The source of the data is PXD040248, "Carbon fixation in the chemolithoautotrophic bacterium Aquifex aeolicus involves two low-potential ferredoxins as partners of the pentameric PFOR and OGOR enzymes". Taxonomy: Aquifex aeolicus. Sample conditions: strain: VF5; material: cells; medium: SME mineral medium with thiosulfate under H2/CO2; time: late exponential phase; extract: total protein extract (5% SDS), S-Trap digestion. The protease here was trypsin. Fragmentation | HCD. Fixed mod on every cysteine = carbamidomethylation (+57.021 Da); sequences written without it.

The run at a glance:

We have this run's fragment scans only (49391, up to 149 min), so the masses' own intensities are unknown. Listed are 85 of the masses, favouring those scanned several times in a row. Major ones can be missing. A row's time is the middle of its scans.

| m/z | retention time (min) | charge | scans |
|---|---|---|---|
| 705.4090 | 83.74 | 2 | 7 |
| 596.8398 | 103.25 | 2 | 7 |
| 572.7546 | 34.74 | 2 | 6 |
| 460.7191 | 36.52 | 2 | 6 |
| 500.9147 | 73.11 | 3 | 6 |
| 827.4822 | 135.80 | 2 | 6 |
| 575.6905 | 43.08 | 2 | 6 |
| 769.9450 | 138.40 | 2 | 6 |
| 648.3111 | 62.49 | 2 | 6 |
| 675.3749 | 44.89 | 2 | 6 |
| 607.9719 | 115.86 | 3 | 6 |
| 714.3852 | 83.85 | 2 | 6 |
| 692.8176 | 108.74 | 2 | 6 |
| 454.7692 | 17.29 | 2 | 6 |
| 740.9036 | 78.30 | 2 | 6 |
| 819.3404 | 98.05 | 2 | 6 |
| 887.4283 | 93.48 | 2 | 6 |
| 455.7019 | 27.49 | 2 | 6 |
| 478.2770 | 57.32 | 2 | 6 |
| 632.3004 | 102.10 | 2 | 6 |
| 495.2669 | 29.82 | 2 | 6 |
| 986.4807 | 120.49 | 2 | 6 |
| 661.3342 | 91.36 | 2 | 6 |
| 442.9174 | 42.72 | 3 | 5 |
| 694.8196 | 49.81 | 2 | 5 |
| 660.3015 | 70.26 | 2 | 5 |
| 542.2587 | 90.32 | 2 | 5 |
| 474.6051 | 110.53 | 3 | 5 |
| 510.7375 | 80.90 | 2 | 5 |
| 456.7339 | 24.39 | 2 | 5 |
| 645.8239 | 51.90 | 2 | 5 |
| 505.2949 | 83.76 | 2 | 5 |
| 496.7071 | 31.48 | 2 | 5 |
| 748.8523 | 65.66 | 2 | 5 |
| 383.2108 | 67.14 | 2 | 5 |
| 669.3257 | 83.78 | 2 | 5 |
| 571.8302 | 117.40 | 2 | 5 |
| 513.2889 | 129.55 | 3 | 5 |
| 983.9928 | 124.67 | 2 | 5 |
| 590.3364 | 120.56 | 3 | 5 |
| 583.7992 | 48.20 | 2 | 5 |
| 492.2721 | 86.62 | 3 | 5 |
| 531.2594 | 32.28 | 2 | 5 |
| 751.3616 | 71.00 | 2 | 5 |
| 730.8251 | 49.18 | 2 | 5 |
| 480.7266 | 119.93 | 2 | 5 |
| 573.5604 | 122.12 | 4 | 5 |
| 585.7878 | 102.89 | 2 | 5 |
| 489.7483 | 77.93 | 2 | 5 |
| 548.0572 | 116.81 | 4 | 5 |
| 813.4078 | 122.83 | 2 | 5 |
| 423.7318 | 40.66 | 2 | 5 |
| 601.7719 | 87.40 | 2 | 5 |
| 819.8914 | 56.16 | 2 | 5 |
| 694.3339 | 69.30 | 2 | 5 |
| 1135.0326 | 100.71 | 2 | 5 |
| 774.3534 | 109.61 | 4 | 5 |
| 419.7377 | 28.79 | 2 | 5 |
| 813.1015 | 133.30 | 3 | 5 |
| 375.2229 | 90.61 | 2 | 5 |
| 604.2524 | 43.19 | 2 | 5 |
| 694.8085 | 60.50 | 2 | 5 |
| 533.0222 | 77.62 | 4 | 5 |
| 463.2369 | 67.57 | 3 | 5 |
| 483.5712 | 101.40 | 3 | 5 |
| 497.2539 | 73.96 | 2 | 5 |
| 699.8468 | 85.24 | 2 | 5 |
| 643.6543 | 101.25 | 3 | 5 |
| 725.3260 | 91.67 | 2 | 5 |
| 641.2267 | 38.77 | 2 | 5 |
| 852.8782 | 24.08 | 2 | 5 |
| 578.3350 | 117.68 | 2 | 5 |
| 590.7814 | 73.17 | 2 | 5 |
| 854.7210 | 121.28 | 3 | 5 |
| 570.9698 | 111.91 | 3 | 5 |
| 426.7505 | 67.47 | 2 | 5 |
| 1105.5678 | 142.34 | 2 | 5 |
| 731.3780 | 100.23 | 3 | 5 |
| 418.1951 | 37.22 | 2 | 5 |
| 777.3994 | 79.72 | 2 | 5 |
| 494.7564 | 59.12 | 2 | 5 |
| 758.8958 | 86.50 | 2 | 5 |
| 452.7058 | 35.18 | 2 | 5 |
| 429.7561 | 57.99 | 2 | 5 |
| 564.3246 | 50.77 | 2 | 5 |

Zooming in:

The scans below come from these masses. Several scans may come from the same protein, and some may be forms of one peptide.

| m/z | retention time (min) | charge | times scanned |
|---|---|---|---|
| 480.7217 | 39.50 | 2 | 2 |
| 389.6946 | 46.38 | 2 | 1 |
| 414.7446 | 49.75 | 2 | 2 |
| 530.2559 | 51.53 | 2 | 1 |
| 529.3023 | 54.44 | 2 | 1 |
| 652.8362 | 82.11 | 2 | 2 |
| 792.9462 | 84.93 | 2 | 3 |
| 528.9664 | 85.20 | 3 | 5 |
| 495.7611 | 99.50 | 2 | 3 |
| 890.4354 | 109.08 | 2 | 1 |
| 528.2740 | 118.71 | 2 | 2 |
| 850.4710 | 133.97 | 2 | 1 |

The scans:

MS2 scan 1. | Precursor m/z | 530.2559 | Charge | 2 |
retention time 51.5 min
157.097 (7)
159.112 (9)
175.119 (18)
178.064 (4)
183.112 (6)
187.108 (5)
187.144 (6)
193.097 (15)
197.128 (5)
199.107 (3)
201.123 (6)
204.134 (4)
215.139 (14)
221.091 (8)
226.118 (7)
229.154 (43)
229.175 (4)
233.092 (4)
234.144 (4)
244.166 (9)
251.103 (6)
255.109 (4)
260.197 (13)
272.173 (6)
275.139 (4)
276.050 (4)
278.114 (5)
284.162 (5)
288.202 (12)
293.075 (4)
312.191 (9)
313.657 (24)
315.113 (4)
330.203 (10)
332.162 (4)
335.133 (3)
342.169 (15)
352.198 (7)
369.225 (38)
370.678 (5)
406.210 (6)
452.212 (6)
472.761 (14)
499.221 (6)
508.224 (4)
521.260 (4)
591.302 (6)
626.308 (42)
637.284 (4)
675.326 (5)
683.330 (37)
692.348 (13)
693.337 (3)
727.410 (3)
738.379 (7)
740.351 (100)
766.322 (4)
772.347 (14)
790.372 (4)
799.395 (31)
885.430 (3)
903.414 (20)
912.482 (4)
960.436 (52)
Candidate: VGYGGPCPPR
Confidence: very strong
From: UPF0098 protein aq_1250 (aq_1250, O67293)
Labelled peaks: b2 at 157.10, y1 at 175.12, int GY-CO at 193.10, int GY at 221.09, y2 at 272.17, int GYG at 278.11, y5++ at 313.66, int GPC at 315.11, int GYGG at 335.13, y6++ at 342.17, y3-NH3 at 352.20, y3 at 369.23, y7++ at 370.68, y8++ at 452.21, y5 at 626.31, y6 at 683.33, y7 at 740.35, y8 at 903.41, y9 at 960.44

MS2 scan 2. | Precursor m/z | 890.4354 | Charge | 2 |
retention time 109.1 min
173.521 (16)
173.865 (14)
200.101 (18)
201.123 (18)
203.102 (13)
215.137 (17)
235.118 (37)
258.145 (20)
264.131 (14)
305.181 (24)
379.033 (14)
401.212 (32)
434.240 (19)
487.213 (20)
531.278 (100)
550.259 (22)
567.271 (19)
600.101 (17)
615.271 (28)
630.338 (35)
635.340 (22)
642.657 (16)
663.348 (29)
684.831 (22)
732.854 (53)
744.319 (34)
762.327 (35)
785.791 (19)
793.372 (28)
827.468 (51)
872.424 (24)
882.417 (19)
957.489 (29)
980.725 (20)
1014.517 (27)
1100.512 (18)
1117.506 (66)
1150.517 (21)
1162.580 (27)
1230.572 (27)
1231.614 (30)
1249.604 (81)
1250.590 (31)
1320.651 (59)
Candidate: DISPHIGWEDVPEGTK
Confidence: strong
From: UPF0098 protein aq_1250 (aq_1250, O67293)
Labelled peaks: a2 at 201.12, y3 at 305.18, y5 at 531.28, b5 at 550.26, y6 at 630.34, b6 at 663.35, y13++ at 732.85, y10 at 1117.51, b10 at 1150.52, b11 at 1249.60

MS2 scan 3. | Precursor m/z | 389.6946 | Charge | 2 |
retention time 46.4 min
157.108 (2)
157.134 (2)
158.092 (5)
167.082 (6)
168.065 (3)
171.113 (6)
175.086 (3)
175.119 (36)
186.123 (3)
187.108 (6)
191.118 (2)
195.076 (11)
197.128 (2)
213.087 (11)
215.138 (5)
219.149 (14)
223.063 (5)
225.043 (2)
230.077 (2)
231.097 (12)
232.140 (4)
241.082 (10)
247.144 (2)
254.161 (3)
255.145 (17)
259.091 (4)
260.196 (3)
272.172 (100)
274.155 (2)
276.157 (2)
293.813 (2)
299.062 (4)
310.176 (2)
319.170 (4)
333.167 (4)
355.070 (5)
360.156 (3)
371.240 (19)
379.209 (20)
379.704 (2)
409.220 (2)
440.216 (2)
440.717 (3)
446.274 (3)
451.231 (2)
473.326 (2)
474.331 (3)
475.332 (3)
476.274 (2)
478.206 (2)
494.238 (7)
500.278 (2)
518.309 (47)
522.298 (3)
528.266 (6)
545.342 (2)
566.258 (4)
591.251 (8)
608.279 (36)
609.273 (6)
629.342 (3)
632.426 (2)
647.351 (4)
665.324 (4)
Candidate: GINDFGR
Confidence: very strong
From: UPF0098 protein aq_1250 (aq_1250, O67293)
Labelled peaks: y1-H2O at 157.11, y1-NH3 at 158.09, b2 at 171.11, y1 at 175.12, y2 at 232.14, y3 at 379.21, y4 at 494.24, y5-NH3 at 591.25, y5 at 608.28

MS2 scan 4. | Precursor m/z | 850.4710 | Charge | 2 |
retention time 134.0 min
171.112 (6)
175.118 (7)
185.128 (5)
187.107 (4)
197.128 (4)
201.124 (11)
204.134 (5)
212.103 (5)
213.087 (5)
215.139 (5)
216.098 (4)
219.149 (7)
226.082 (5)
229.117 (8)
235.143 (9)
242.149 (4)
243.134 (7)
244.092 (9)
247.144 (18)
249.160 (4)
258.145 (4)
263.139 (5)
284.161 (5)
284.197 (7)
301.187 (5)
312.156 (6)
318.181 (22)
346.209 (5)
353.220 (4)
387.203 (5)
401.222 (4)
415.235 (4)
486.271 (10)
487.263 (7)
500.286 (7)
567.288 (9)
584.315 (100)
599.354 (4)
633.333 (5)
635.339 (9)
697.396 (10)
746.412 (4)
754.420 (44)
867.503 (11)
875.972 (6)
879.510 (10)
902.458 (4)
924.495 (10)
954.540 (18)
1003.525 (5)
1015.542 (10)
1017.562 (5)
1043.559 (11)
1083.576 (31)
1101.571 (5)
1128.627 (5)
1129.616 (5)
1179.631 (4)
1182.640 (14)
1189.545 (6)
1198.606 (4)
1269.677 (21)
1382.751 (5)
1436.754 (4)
Candidate: VFALSVESLGLPPGASR
Confidence: very strong
From: UPF0098 protein aq_1250 (aq_1250, O67293)
Labelled peaks: int LG at 171.11, y1 at 175.12, int AL at 185.13, int SV at 187.11, int LS at 201.12, int GAS at 216.10, a2 at 219.15, int VE at 229.12, b2 at 247.14, int SLG at 258.15, int LGL at 284.20, b3 at 318.18, y5 at 487.26, b5-H2O at 500.29, y6-NH3 at 567.29, y6 at 584.32, b6-H2O at 599.35, y13++ at 635.34, y7 at 697.40, b7 at 746.41, y8 at 754.42, y9 at 867.50, y10 at 954.54, y11 at 1083.58, y12 at 1182.64, y13 at 1269.68, y14 at 1382.75, y15-NH3 at 1436.75

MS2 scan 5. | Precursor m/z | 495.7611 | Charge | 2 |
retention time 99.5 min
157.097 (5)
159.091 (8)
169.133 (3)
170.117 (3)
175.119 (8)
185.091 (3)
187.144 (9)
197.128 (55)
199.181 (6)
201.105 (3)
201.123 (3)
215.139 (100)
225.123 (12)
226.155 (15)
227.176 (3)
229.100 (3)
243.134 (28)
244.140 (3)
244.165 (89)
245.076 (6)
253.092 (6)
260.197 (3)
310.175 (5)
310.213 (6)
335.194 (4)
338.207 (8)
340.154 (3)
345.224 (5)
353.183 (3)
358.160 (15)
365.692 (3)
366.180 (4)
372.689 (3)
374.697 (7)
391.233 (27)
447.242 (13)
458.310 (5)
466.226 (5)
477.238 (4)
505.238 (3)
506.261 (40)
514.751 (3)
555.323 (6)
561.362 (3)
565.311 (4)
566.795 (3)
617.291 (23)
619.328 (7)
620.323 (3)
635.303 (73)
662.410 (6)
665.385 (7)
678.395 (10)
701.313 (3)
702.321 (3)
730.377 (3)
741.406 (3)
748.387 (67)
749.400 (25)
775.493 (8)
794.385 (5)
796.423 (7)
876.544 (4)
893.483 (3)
Candidate: ELLEDFPK
Confidence: very strong
From: UPF0098 protein aq_1250 (aq_1250, O67293)
Labelled peaks: int LL-CO at 199.18, a2 at 215.14, b2-H2O at 225.12, y2-H2O at 226.16, int LL at 227.18, b2 at 243.13, y2 at 244.17, int ED at 245.08, b3-H2O at 338.21, int LED at 358.16, y6-H2O++ at 365.69, y6-NH3++ at 366.18, y6++ at 374.70, y3 at 391.23, y4 at 506.26, y5-H2O at 617.29, y5 at 635.30, y6-H2O at 730.38, y6 at 748.39

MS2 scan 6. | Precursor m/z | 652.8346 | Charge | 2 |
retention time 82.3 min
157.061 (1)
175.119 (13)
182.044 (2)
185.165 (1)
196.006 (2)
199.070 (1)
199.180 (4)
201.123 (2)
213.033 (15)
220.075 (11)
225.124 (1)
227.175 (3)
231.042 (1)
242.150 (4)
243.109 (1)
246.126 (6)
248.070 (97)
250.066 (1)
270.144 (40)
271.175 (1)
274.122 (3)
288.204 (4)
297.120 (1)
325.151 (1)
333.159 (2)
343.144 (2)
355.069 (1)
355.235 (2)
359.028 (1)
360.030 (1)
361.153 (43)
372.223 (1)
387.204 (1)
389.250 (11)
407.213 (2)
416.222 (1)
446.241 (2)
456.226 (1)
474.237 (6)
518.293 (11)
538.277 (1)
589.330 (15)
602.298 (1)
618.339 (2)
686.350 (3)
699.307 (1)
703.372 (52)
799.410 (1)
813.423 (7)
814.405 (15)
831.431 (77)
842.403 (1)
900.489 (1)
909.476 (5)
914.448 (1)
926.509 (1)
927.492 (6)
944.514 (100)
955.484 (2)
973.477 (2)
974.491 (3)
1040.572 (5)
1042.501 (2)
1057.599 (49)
Candidate: SCILQNAETIR
Confidence: very strong
From: 3-dehydroquinate synthase homolog (aq_1922, O67751)
Labelled peaks: y1 at 175.12, int IL-CO at 199.18, a2 at 220.08, int IL at 227.18, int LQ at 242.15, int QN at 243.11, int CI-CO at 246.13, b2 at 248.07, y2-NH3 at 271.18, int CI at 274.12, y2 at 288.20, a3 at 333.16, b3-H2O at 343.14, int ILQ at 355.24, b3 at 361.15, y3-NH3 at 372.22, int CIL at 387.20, y3 at 389.25, y7-H2O++ at 407.21, y7++ at 416.22, a4 at 446.24, b4-H2O at 456.23, b4 at 474.24, y4 at 518.29, y5 at 589.33, b5 at 602.30, y6-NH3 at 686.35, b6-NH3 at 699.31, y6 at 703.37, y7-H2O at 813.42, y7-NH3 at 814.41, y7 at 831.43, y8-H2O at 926.51, y8-NH3 at 927.49, y8 at 944.51, y9-NH3 at 1040.57, y9 at 1057.60

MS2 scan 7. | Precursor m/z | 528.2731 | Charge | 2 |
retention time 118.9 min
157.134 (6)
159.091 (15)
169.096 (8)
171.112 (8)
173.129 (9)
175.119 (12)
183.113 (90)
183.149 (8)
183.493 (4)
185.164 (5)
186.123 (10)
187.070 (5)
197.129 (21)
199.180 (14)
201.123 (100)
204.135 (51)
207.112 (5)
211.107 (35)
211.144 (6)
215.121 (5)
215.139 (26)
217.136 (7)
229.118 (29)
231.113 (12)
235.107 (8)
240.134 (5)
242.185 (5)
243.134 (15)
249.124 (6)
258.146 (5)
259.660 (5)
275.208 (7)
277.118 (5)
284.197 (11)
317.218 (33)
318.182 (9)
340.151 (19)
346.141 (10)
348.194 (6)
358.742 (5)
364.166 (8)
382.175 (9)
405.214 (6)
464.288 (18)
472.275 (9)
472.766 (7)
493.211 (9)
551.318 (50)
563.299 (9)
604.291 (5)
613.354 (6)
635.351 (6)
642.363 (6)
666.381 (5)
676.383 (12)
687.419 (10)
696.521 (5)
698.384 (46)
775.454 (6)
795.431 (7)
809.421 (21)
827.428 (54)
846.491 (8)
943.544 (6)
Candidate: EVEFSFLGK
Confidence: very strong
From: Probable membrane transporter protein (aq_1462, O67443)
Labelled peaks: int LG at 171.11, y2-H2O at 186.12, a2 at 201.12, y2 at 204.14, int FS-CO at 207.11, b2-H2O at 211.11, b2 at 229.12, int FS at 235.11, int EF-CO at 249.12, int EF at 277.12, y3 at 317.22, int FLG at 318.18, b3-H2O at 340.15, int SFL at 348.19, int FSF-H2O at 364.17, int FSF at 382.18, y7-H2O++ at 405.21, y4 at 464.29, y5 at 551.32, y6 at 698.38, y7-H2O at 809.42, y7 at 827.43

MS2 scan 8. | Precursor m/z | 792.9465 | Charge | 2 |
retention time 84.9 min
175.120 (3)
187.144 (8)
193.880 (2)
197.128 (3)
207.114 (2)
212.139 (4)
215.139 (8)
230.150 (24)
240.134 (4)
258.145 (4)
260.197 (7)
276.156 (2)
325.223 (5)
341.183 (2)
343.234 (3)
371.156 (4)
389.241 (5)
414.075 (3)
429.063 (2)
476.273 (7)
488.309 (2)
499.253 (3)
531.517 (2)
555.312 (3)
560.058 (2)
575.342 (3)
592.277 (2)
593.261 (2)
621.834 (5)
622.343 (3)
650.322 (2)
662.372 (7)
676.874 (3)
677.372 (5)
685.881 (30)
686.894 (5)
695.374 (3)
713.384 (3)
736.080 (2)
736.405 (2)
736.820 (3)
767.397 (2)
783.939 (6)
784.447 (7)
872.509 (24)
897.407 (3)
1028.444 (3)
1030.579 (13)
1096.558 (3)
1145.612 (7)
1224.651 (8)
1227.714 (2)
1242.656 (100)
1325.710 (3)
Candidate: LTKPDGTPISVSELK
Confidence: very strong
From: 3-dehydroquinate synthase homolog (aq_1922, O67751)
Labelled peaks: a2 at 187.14, b2-H2O at 197.13, int TK-H2O at 212.14, b2 at 215.14, int TK at 230.15, y2 at 260.20, b3-H2O at 325.22, int KPD at 341.18, b3 at 343.23, int PDGT at 371.16, y3 at 389.24, y4 at 476.27, b5 at 555.31, y5 at 575.34, y12++ at 621.83, y6 at 662.37, y13-H2O++ at 676.87, y13-NH3++ at 677.37, y13++ at 685.88, b7-H2O at 695.37, b7 at 713.38, y14++ at 736.41, precursor-H2O++ at 783.94, precursor-H2O++ M+1 at 784.45, y8 at 872.51, y10 at 1030.58, y11 at 1145.61, y12-H2O at 1224.65, y12 at 1242.66

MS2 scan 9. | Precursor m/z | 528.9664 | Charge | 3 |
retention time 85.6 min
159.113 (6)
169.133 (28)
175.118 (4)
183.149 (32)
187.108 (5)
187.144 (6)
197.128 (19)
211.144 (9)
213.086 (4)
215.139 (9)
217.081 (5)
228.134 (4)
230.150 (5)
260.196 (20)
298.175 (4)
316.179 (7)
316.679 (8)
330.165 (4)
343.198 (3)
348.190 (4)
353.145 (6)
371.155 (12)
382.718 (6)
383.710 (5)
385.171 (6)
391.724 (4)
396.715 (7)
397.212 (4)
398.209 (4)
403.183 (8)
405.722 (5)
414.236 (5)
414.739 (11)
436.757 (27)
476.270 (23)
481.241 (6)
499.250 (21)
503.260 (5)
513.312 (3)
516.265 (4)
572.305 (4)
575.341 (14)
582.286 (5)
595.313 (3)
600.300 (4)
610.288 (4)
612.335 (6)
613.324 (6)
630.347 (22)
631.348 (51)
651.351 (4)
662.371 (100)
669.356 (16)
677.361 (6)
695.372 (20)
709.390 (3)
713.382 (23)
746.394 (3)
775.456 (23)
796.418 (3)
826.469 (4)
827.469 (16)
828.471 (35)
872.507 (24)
The same neutral mass as scan 8, at another charge. Recurring here: that scan's b2, b7, y2, y4, y5, y6 and y8.
Candidate: LTKPDGTPISVSELK
Confidence: very strong
From: 3-dehydroquinate synthase homolog (aq_1922, O67751)
Labelled peaks: int SV-CO at 159.11, int PI-CO at 183.15, int SV at 187.11, a2 at 187.14, b2-H2O at 197.13, int PI at 211.14, int PD at 213.09, b2 at 215.14, int SE at 217.08, int TK at 230.15, y2 at 260.20, int PIS at 298.18, int SEL at 330.17, b7-H2O++ at 348.19, int PDGT at 371.16, b8-H2O++ at 396.72, b8-NH3++ at 397.21, int SVSE at 403.18, b8++ at 405.72, y8++ at 436.76, y4 at 476.27, y5 at 575.34, b6-NH3 at 595.31, b6 at 612.34, y12-NH3++ at 613.32, y6 at 662.37, y13-NH3++ at 677.36, b7-H2O at 695.37, b7 at 713.38, y7 at 775.46, y8 at 872.51

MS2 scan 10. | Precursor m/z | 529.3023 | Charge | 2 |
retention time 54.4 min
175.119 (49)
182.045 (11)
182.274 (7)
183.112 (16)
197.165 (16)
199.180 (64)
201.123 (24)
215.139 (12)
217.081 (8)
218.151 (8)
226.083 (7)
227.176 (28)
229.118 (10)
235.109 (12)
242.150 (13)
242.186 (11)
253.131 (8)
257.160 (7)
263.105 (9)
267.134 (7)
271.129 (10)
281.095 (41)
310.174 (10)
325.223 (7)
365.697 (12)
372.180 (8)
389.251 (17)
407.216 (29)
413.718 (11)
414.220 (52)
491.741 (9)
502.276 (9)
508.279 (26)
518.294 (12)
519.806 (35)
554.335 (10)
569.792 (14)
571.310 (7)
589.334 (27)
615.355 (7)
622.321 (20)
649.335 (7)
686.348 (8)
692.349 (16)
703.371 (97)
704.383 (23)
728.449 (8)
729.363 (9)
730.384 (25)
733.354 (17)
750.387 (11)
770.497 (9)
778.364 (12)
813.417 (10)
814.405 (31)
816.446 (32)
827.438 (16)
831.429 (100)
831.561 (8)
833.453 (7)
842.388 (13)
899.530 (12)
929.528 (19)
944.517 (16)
Against scan 6, the neutral mass is about 247.06 Da lighter. Recurring here: scan 6's y1, y3, y4, y5, y6, y7 and y8. Moved by the same mass: that scan's b4 to 227.18 (b2 here).
Candidate: ILQNAETIR
Confidence: very strong
From: 3-dehydroquinate synthase homolog (aq_1922, O67751)
Labelled peaks: y1 at 175.12, a2 at 199.18, int TI at 215.14, b2 at 227.18, int LQ at 242.15, y3 at 389.25, y7-H2O++ at 407.22, y4 at 518.29, y5 at 589.33, y6-NH3 at 686.35, y6 at 703.37, y7-H2O at 813.42, y7-NH3 at 814.41, y7 at 831.43, y8 at 944.52

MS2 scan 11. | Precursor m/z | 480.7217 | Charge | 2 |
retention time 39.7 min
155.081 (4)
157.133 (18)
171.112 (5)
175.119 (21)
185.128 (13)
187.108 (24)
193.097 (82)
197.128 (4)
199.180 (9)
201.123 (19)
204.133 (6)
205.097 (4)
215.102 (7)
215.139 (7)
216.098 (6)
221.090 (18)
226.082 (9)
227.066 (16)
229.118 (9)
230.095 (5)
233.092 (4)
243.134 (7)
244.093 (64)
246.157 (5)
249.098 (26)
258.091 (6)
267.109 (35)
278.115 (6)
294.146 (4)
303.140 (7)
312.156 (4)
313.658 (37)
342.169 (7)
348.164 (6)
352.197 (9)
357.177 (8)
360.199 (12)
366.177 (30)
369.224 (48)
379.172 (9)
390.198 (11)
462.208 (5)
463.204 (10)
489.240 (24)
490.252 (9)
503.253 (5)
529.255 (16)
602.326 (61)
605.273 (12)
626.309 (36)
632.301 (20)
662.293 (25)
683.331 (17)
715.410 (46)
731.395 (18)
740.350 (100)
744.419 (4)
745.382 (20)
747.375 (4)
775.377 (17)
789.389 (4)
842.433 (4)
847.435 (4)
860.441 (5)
Against scan 1, this peptide measures about 99.07 Da lighter. Shared peaks include that scan's y1, y3, y5, y5++, y6, y6++ and y7.
Candidate: GYGGPCPPR
Confidence: very strong
From: UPF0098 protein aq_1250 (aq_1250, O67293)
Labelled peaks: y1 at 175.12, a2 at 193.10, b2 at 221.09, b3 at 278.12, y5++ at 313.66, y6++ at 342.17, y3-NH3 at 352.20, y3 at 369.22, y4 at 529.26, y5 at 626.31, y6 at 683.33, y7 at 740.35

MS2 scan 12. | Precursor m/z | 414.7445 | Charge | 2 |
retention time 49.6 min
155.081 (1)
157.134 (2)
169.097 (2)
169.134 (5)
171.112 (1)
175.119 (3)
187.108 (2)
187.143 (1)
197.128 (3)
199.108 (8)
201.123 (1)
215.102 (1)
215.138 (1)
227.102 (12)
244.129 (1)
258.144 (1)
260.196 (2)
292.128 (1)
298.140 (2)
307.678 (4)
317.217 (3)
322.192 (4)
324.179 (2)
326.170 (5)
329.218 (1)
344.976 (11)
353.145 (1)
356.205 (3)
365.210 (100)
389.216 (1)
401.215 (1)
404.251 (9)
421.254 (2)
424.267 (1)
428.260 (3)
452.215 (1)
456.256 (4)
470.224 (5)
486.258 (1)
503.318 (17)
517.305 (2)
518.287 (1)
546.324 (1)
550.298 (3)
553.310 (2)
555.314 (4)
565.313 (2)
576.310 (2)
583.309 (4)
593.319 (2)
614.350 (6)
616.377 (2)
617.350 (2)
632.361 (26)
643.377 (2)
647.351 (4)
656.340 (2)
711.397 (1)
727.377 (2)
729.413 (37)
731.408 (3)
Candidate: VPEVSGIK
Confidence: very strong
From: UPF0098 protein aq_1250 (aq_1250, O67293)
Labelled peaks: int VS-H2O at 169.10, a2 at 169.13, int GI at 171.11, int VS at 187.11, b2 at 197.13, int PE-CO at 199.11, int PE at 227.10, int VSG at 244.13, int SGI at 258.14, y2 at 260.20, y6-H2O++ at 307.68, y3 at 317.22, b3 at 326.17, y7-H2O++ at 356.21, y7++ at 365.21, y4 at 404.25, int PEVSG at 470.22, y5 at 503.32, int PEVSGI at 583.31, y6-H2O at 614.35, y6 at 632.36, y7-H2O at 711.40, y7 at 729.41

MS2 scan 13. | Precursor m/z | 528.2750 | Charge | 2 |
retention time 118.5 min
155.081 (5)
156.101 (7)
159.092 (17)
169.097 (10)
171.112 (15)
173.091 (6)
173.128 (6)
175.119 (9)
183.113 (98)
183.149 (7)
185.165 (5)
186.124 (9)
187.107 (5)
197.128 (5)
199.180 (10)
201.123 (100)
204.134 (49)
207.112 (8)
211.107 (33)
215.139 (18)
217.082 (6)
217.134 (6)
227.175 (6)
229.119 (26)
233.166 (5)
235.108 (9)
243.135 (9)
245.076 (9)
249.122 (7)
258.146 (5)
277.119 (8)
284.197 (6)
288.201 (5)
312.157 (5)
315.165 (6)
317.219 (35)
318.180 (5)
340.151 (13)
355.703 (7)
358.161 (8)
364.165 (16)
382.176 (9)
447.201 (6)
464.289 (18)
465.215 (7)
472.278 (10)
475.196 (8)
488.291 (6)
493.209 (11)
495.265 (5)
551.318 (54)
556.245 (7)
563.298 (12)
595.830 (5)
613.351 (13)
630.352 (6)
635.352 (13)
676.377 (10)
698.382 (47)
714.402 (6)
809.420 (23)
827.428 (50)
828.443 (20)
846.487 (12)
The same precursor as scan 7 and at about the same time. The peaks in common include scan 7's b2, y2, y3, y4, y5, y6 and y7.
Candidate: EVEFSFLGK
Confidence: very strong
From: Probable membrane transporter protein (aq_1462, O67443)
Labelled peaks: int LG at 171.11, y2-H2O at 186.12, y2-NH3 at 187.11, a2 at 201.12, y2 at 204.13, int FS-CO at 207.11, b2-H2O at 211.11, b2 at 229.12, int FS at 235.11, int EF-CO at 249.12, int EF at 277.12, y3 at 317.22, int FLG at 318.18, b3-H2O at 340.15, b3 at 358.16, int FSF-H2O at 364.17, int FSF at 382.18, y4 at 464.29, y5 at 551.32, y6 at 698.38, y7-H2O at 809.42, y7 at 827.43

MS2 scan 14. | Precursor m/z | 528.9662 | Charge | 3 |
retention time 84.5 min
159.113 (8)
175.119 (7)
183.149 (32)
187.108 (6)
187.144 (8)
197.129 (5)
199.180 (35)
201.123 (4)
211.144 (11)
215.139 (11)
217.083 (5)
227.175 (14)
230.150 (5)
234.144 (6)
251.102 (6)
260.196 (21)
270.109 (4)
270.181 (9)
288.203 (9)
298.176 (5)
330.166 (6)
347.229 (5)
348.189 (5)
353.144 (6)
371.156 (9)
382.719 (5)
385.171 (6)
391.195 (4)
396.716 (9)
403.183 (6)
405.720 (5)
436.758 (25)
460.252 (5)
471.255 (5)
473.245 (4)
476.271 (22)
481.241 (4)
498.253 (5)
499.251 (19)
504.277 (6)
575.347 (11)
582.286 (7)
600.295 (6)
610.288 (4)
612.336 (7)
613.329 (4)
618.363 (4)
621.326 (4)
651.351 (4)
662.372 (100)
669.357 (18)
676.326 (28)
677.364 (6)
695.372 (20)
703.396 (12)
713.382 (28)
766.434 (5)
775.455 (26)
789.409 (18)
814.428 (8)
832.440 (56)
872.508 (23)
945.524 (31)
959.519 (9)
Same precursor as scan 9. The peaks in common include scan 9's b7, b8++, y2, y4, y6, y7, y8 and y8++.
Candidate: LTKPDGTPISVSELK
Confidence: very strong
From: 3-dehydroquinate synthase homolog (aq_1922, O67751)
Labelled peaks: int SV-CO at 159.11, int PI-CO at 183.15, int SV at 187.11, a2 at 187.14, b2-H2O at 197.13, int IS at 201.12, int PI at 211.14, b2 at 215.14, int SE at 217.08, int TK at 230.15, y2 at 260.20, int PDG at 270.11, int PIS at 298.18, int SEL at 330.17, b7-H2O++ at 348.19, int PDGT at 371.16, b8-H2O++ at 396.72, int SVSE at 403.18, b8++ at 405.72, y8++ at 436.76, y4 at 476.27, b6 at 612.34, y6 at 662.37, y13-NH3++ at 677.36, b7-H2O at 695.37, b7 at 713.38, y7 at 775.46, y8 at 872.51

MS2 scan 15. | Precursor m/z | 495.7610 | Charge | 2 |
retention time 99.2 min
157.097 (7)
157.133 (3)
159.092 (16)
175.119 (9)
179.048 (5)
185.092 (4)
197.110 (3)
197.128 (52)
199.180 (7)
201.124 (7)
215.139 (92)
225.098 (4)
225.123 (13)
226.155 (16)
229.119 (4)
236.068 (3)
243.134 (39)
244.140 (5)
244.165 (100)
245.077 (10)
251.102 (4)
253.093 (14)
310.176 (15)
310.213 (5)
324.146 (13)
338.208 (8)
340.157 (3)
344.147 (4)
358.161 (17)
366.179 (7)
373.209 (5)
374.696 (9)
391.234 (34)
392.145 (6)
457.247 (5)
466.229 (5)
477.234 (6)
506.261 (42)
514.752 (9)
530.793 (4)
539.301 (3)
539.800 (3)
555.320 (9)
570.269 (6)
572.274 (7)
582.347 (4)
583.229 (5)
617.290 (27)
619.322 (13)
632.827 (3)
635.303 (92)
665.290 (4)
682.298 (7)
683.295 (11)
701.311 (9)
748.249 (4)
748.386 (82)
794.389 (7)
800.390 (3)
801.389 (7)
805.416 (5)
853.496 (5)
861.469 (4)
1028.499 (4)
Same precursor as scan 5 and at about the same time. Recurring here: that scan's b2, y2, y3, y4, y5, y6 and y6++.
Candidate: ELLEDFPK
Confidence: very strong
From: UPF0098 protein aq_1250 (aq_1250, O67293)
Labelled peaks: a2 at 215.14, b2-H2O at 225.12, y2-H2O at 226.16, b2 at 243.13, y2 at 244.17, int ED at 245.08, b3-H2O at 338.21, int LED at 358.16, y6++ at 374.70, y3 at 391.23, int EDF at 392.15, y4 at 506.26, y5-H2O at 617.29, y5 at 635.30, y6 at 748.39, y7 at 861.47

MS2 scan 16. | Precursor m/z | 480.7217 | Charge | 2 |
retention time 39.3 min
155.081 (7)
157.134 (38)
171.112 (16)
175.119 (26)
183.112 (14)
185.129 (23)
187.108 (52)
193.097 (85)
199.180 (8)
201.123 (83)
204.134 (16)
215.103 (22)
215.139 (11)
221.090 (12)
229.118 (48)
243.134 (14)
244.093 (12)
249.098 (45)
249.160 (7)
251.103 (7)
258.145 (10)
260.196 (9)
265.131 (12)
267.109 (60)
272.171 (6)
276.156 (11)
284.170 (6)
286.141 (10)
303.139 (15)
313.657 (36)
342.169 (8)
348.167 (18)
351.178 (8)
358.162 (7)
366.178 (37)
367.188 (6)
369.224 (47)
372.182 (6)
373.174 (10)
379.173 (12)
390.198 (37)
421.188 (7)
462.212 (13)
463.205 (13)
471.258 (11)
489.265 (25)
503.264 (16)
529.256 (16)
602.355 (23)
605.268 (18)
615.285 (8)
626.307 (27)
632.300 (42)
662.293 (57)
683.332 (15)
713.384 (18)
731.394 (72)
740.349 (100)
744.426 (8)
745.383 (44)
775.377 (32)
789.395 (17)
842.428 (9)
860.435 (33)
Same precursor as scan 11 and at about the same time. The peaks in common include scan 11's y1, y3, y4, y5, y5++, y6, y6++ and y7.
Candidate: GYGGPCPPR
Confidence: very strong
From: UPF0098 protein aq_1250 (aq_1250, O67293)
Labelled peaks: y1 at 175.12, a2 at 193.10, b2 at 221.09, y4++ at 265.13, y2 at 272.17, y5++ at 313.66, y6++ at 342.17, y3 at 369.22, y4 at 529.26, y5 at 626.31, y6 at 683.33, y7 at 740.35

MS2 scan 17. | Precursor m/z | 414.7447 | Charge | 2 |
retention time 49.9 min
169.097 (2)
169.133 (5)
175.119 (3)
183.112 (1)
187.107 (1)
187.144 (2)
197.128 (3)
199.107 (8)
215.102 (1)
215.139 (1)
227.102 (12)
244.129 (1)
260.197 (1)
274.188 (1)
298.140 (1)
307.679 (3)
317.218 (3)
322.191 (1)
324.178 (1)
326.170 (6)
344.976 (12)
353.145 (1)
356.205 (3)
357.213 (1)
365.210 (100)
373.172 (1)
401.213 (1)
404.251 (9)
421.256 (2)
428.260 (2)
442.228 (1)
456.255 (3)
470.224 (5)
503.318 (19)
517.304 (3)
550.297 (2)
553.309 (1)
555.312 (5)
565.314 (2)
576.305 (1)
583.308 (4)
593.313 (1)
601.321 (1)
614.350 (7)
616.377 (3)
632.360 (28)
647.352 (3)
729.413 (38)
The same precursor as scan 12 and at about the same time. Shared peaks include that scan's b3, y2, y3, y4, y5, y6, y7 and y7++.
Candidate: VPEVSGIK
Confidence: very strong
From: UPF0098 protein aq_1250 (aq_1250, O67293)
Labelled peaks: int VS-H2O at 169.10, a2 at 169.13, int VS at 187.11, b2 at 197.13, int PE-CO at 199.11, int PE at 227.10, int VSG at 244.13, y2 at 260.20, y6-H2O++ at 307.68, y3 at 317.22, b3 at 326.17, y7-H2O++ at 356.21, int VSGI at 357.21, y7++ at 365.21, int EVSG at 373.17, y4 at 404.25, int PEVSG at 470.22, y5 at 503.32, int PEVSGI at 583.31, y6-H2O at 614.35, y6 at 632.36, y7 at 729.41

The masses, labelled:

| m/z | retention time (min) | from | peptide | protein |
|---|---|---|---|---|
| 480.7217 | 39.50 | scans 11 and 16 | GYGGPCPPR | aq_1250 |
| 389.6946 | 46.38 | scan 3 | GINDFGR | aq_1250 |
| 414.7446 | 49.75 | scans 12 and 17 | VPEVSGIK | aq_1250 |
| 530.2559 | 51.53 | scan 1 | VGYGGPCPPR | aq_1250 |
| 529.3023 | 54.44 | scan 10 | ILQNAETIR | aq_1922 |
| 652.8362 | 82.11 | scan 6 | SCILQNAETIR | aq_1922 |
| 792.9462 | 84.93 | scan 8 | LTKPDGTPISVSELK | aq_1922 |
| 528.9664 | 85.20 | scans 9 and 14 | LTKPDGTPISVSELK | aq_1922 |
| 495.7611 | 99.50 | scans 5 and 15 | ELLEDFPK | aq_1250 |
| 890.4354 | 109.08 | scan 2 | DISPHIGWEDVPEGTK | aq_1250 |
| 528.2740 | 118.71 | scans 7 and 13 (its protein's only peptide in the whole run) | EVEFSFLGK | Probable membrane transporter protein (O67443) (rests on one peptide) |
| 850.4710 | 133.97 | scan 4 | VFALSVESLGLPPGASR | aq_1250 |

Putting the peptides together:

- Scans 1, 2, 3, 4, 5, 11, 12, 15, 16 and 17: 7 peptides of UPF0098 protein aq_1250 (aq_1250, O67293). These scans cover residues 42-57, 87-102, 104-120 and 131-147 of its 171 residues.
- Scans 6, 8, 9, 10 and 14: 3 peptides of 3-dehydroquinate synthase homolog (aq_1922, O67751). These scans cover residues 279-304 of its 331 residues.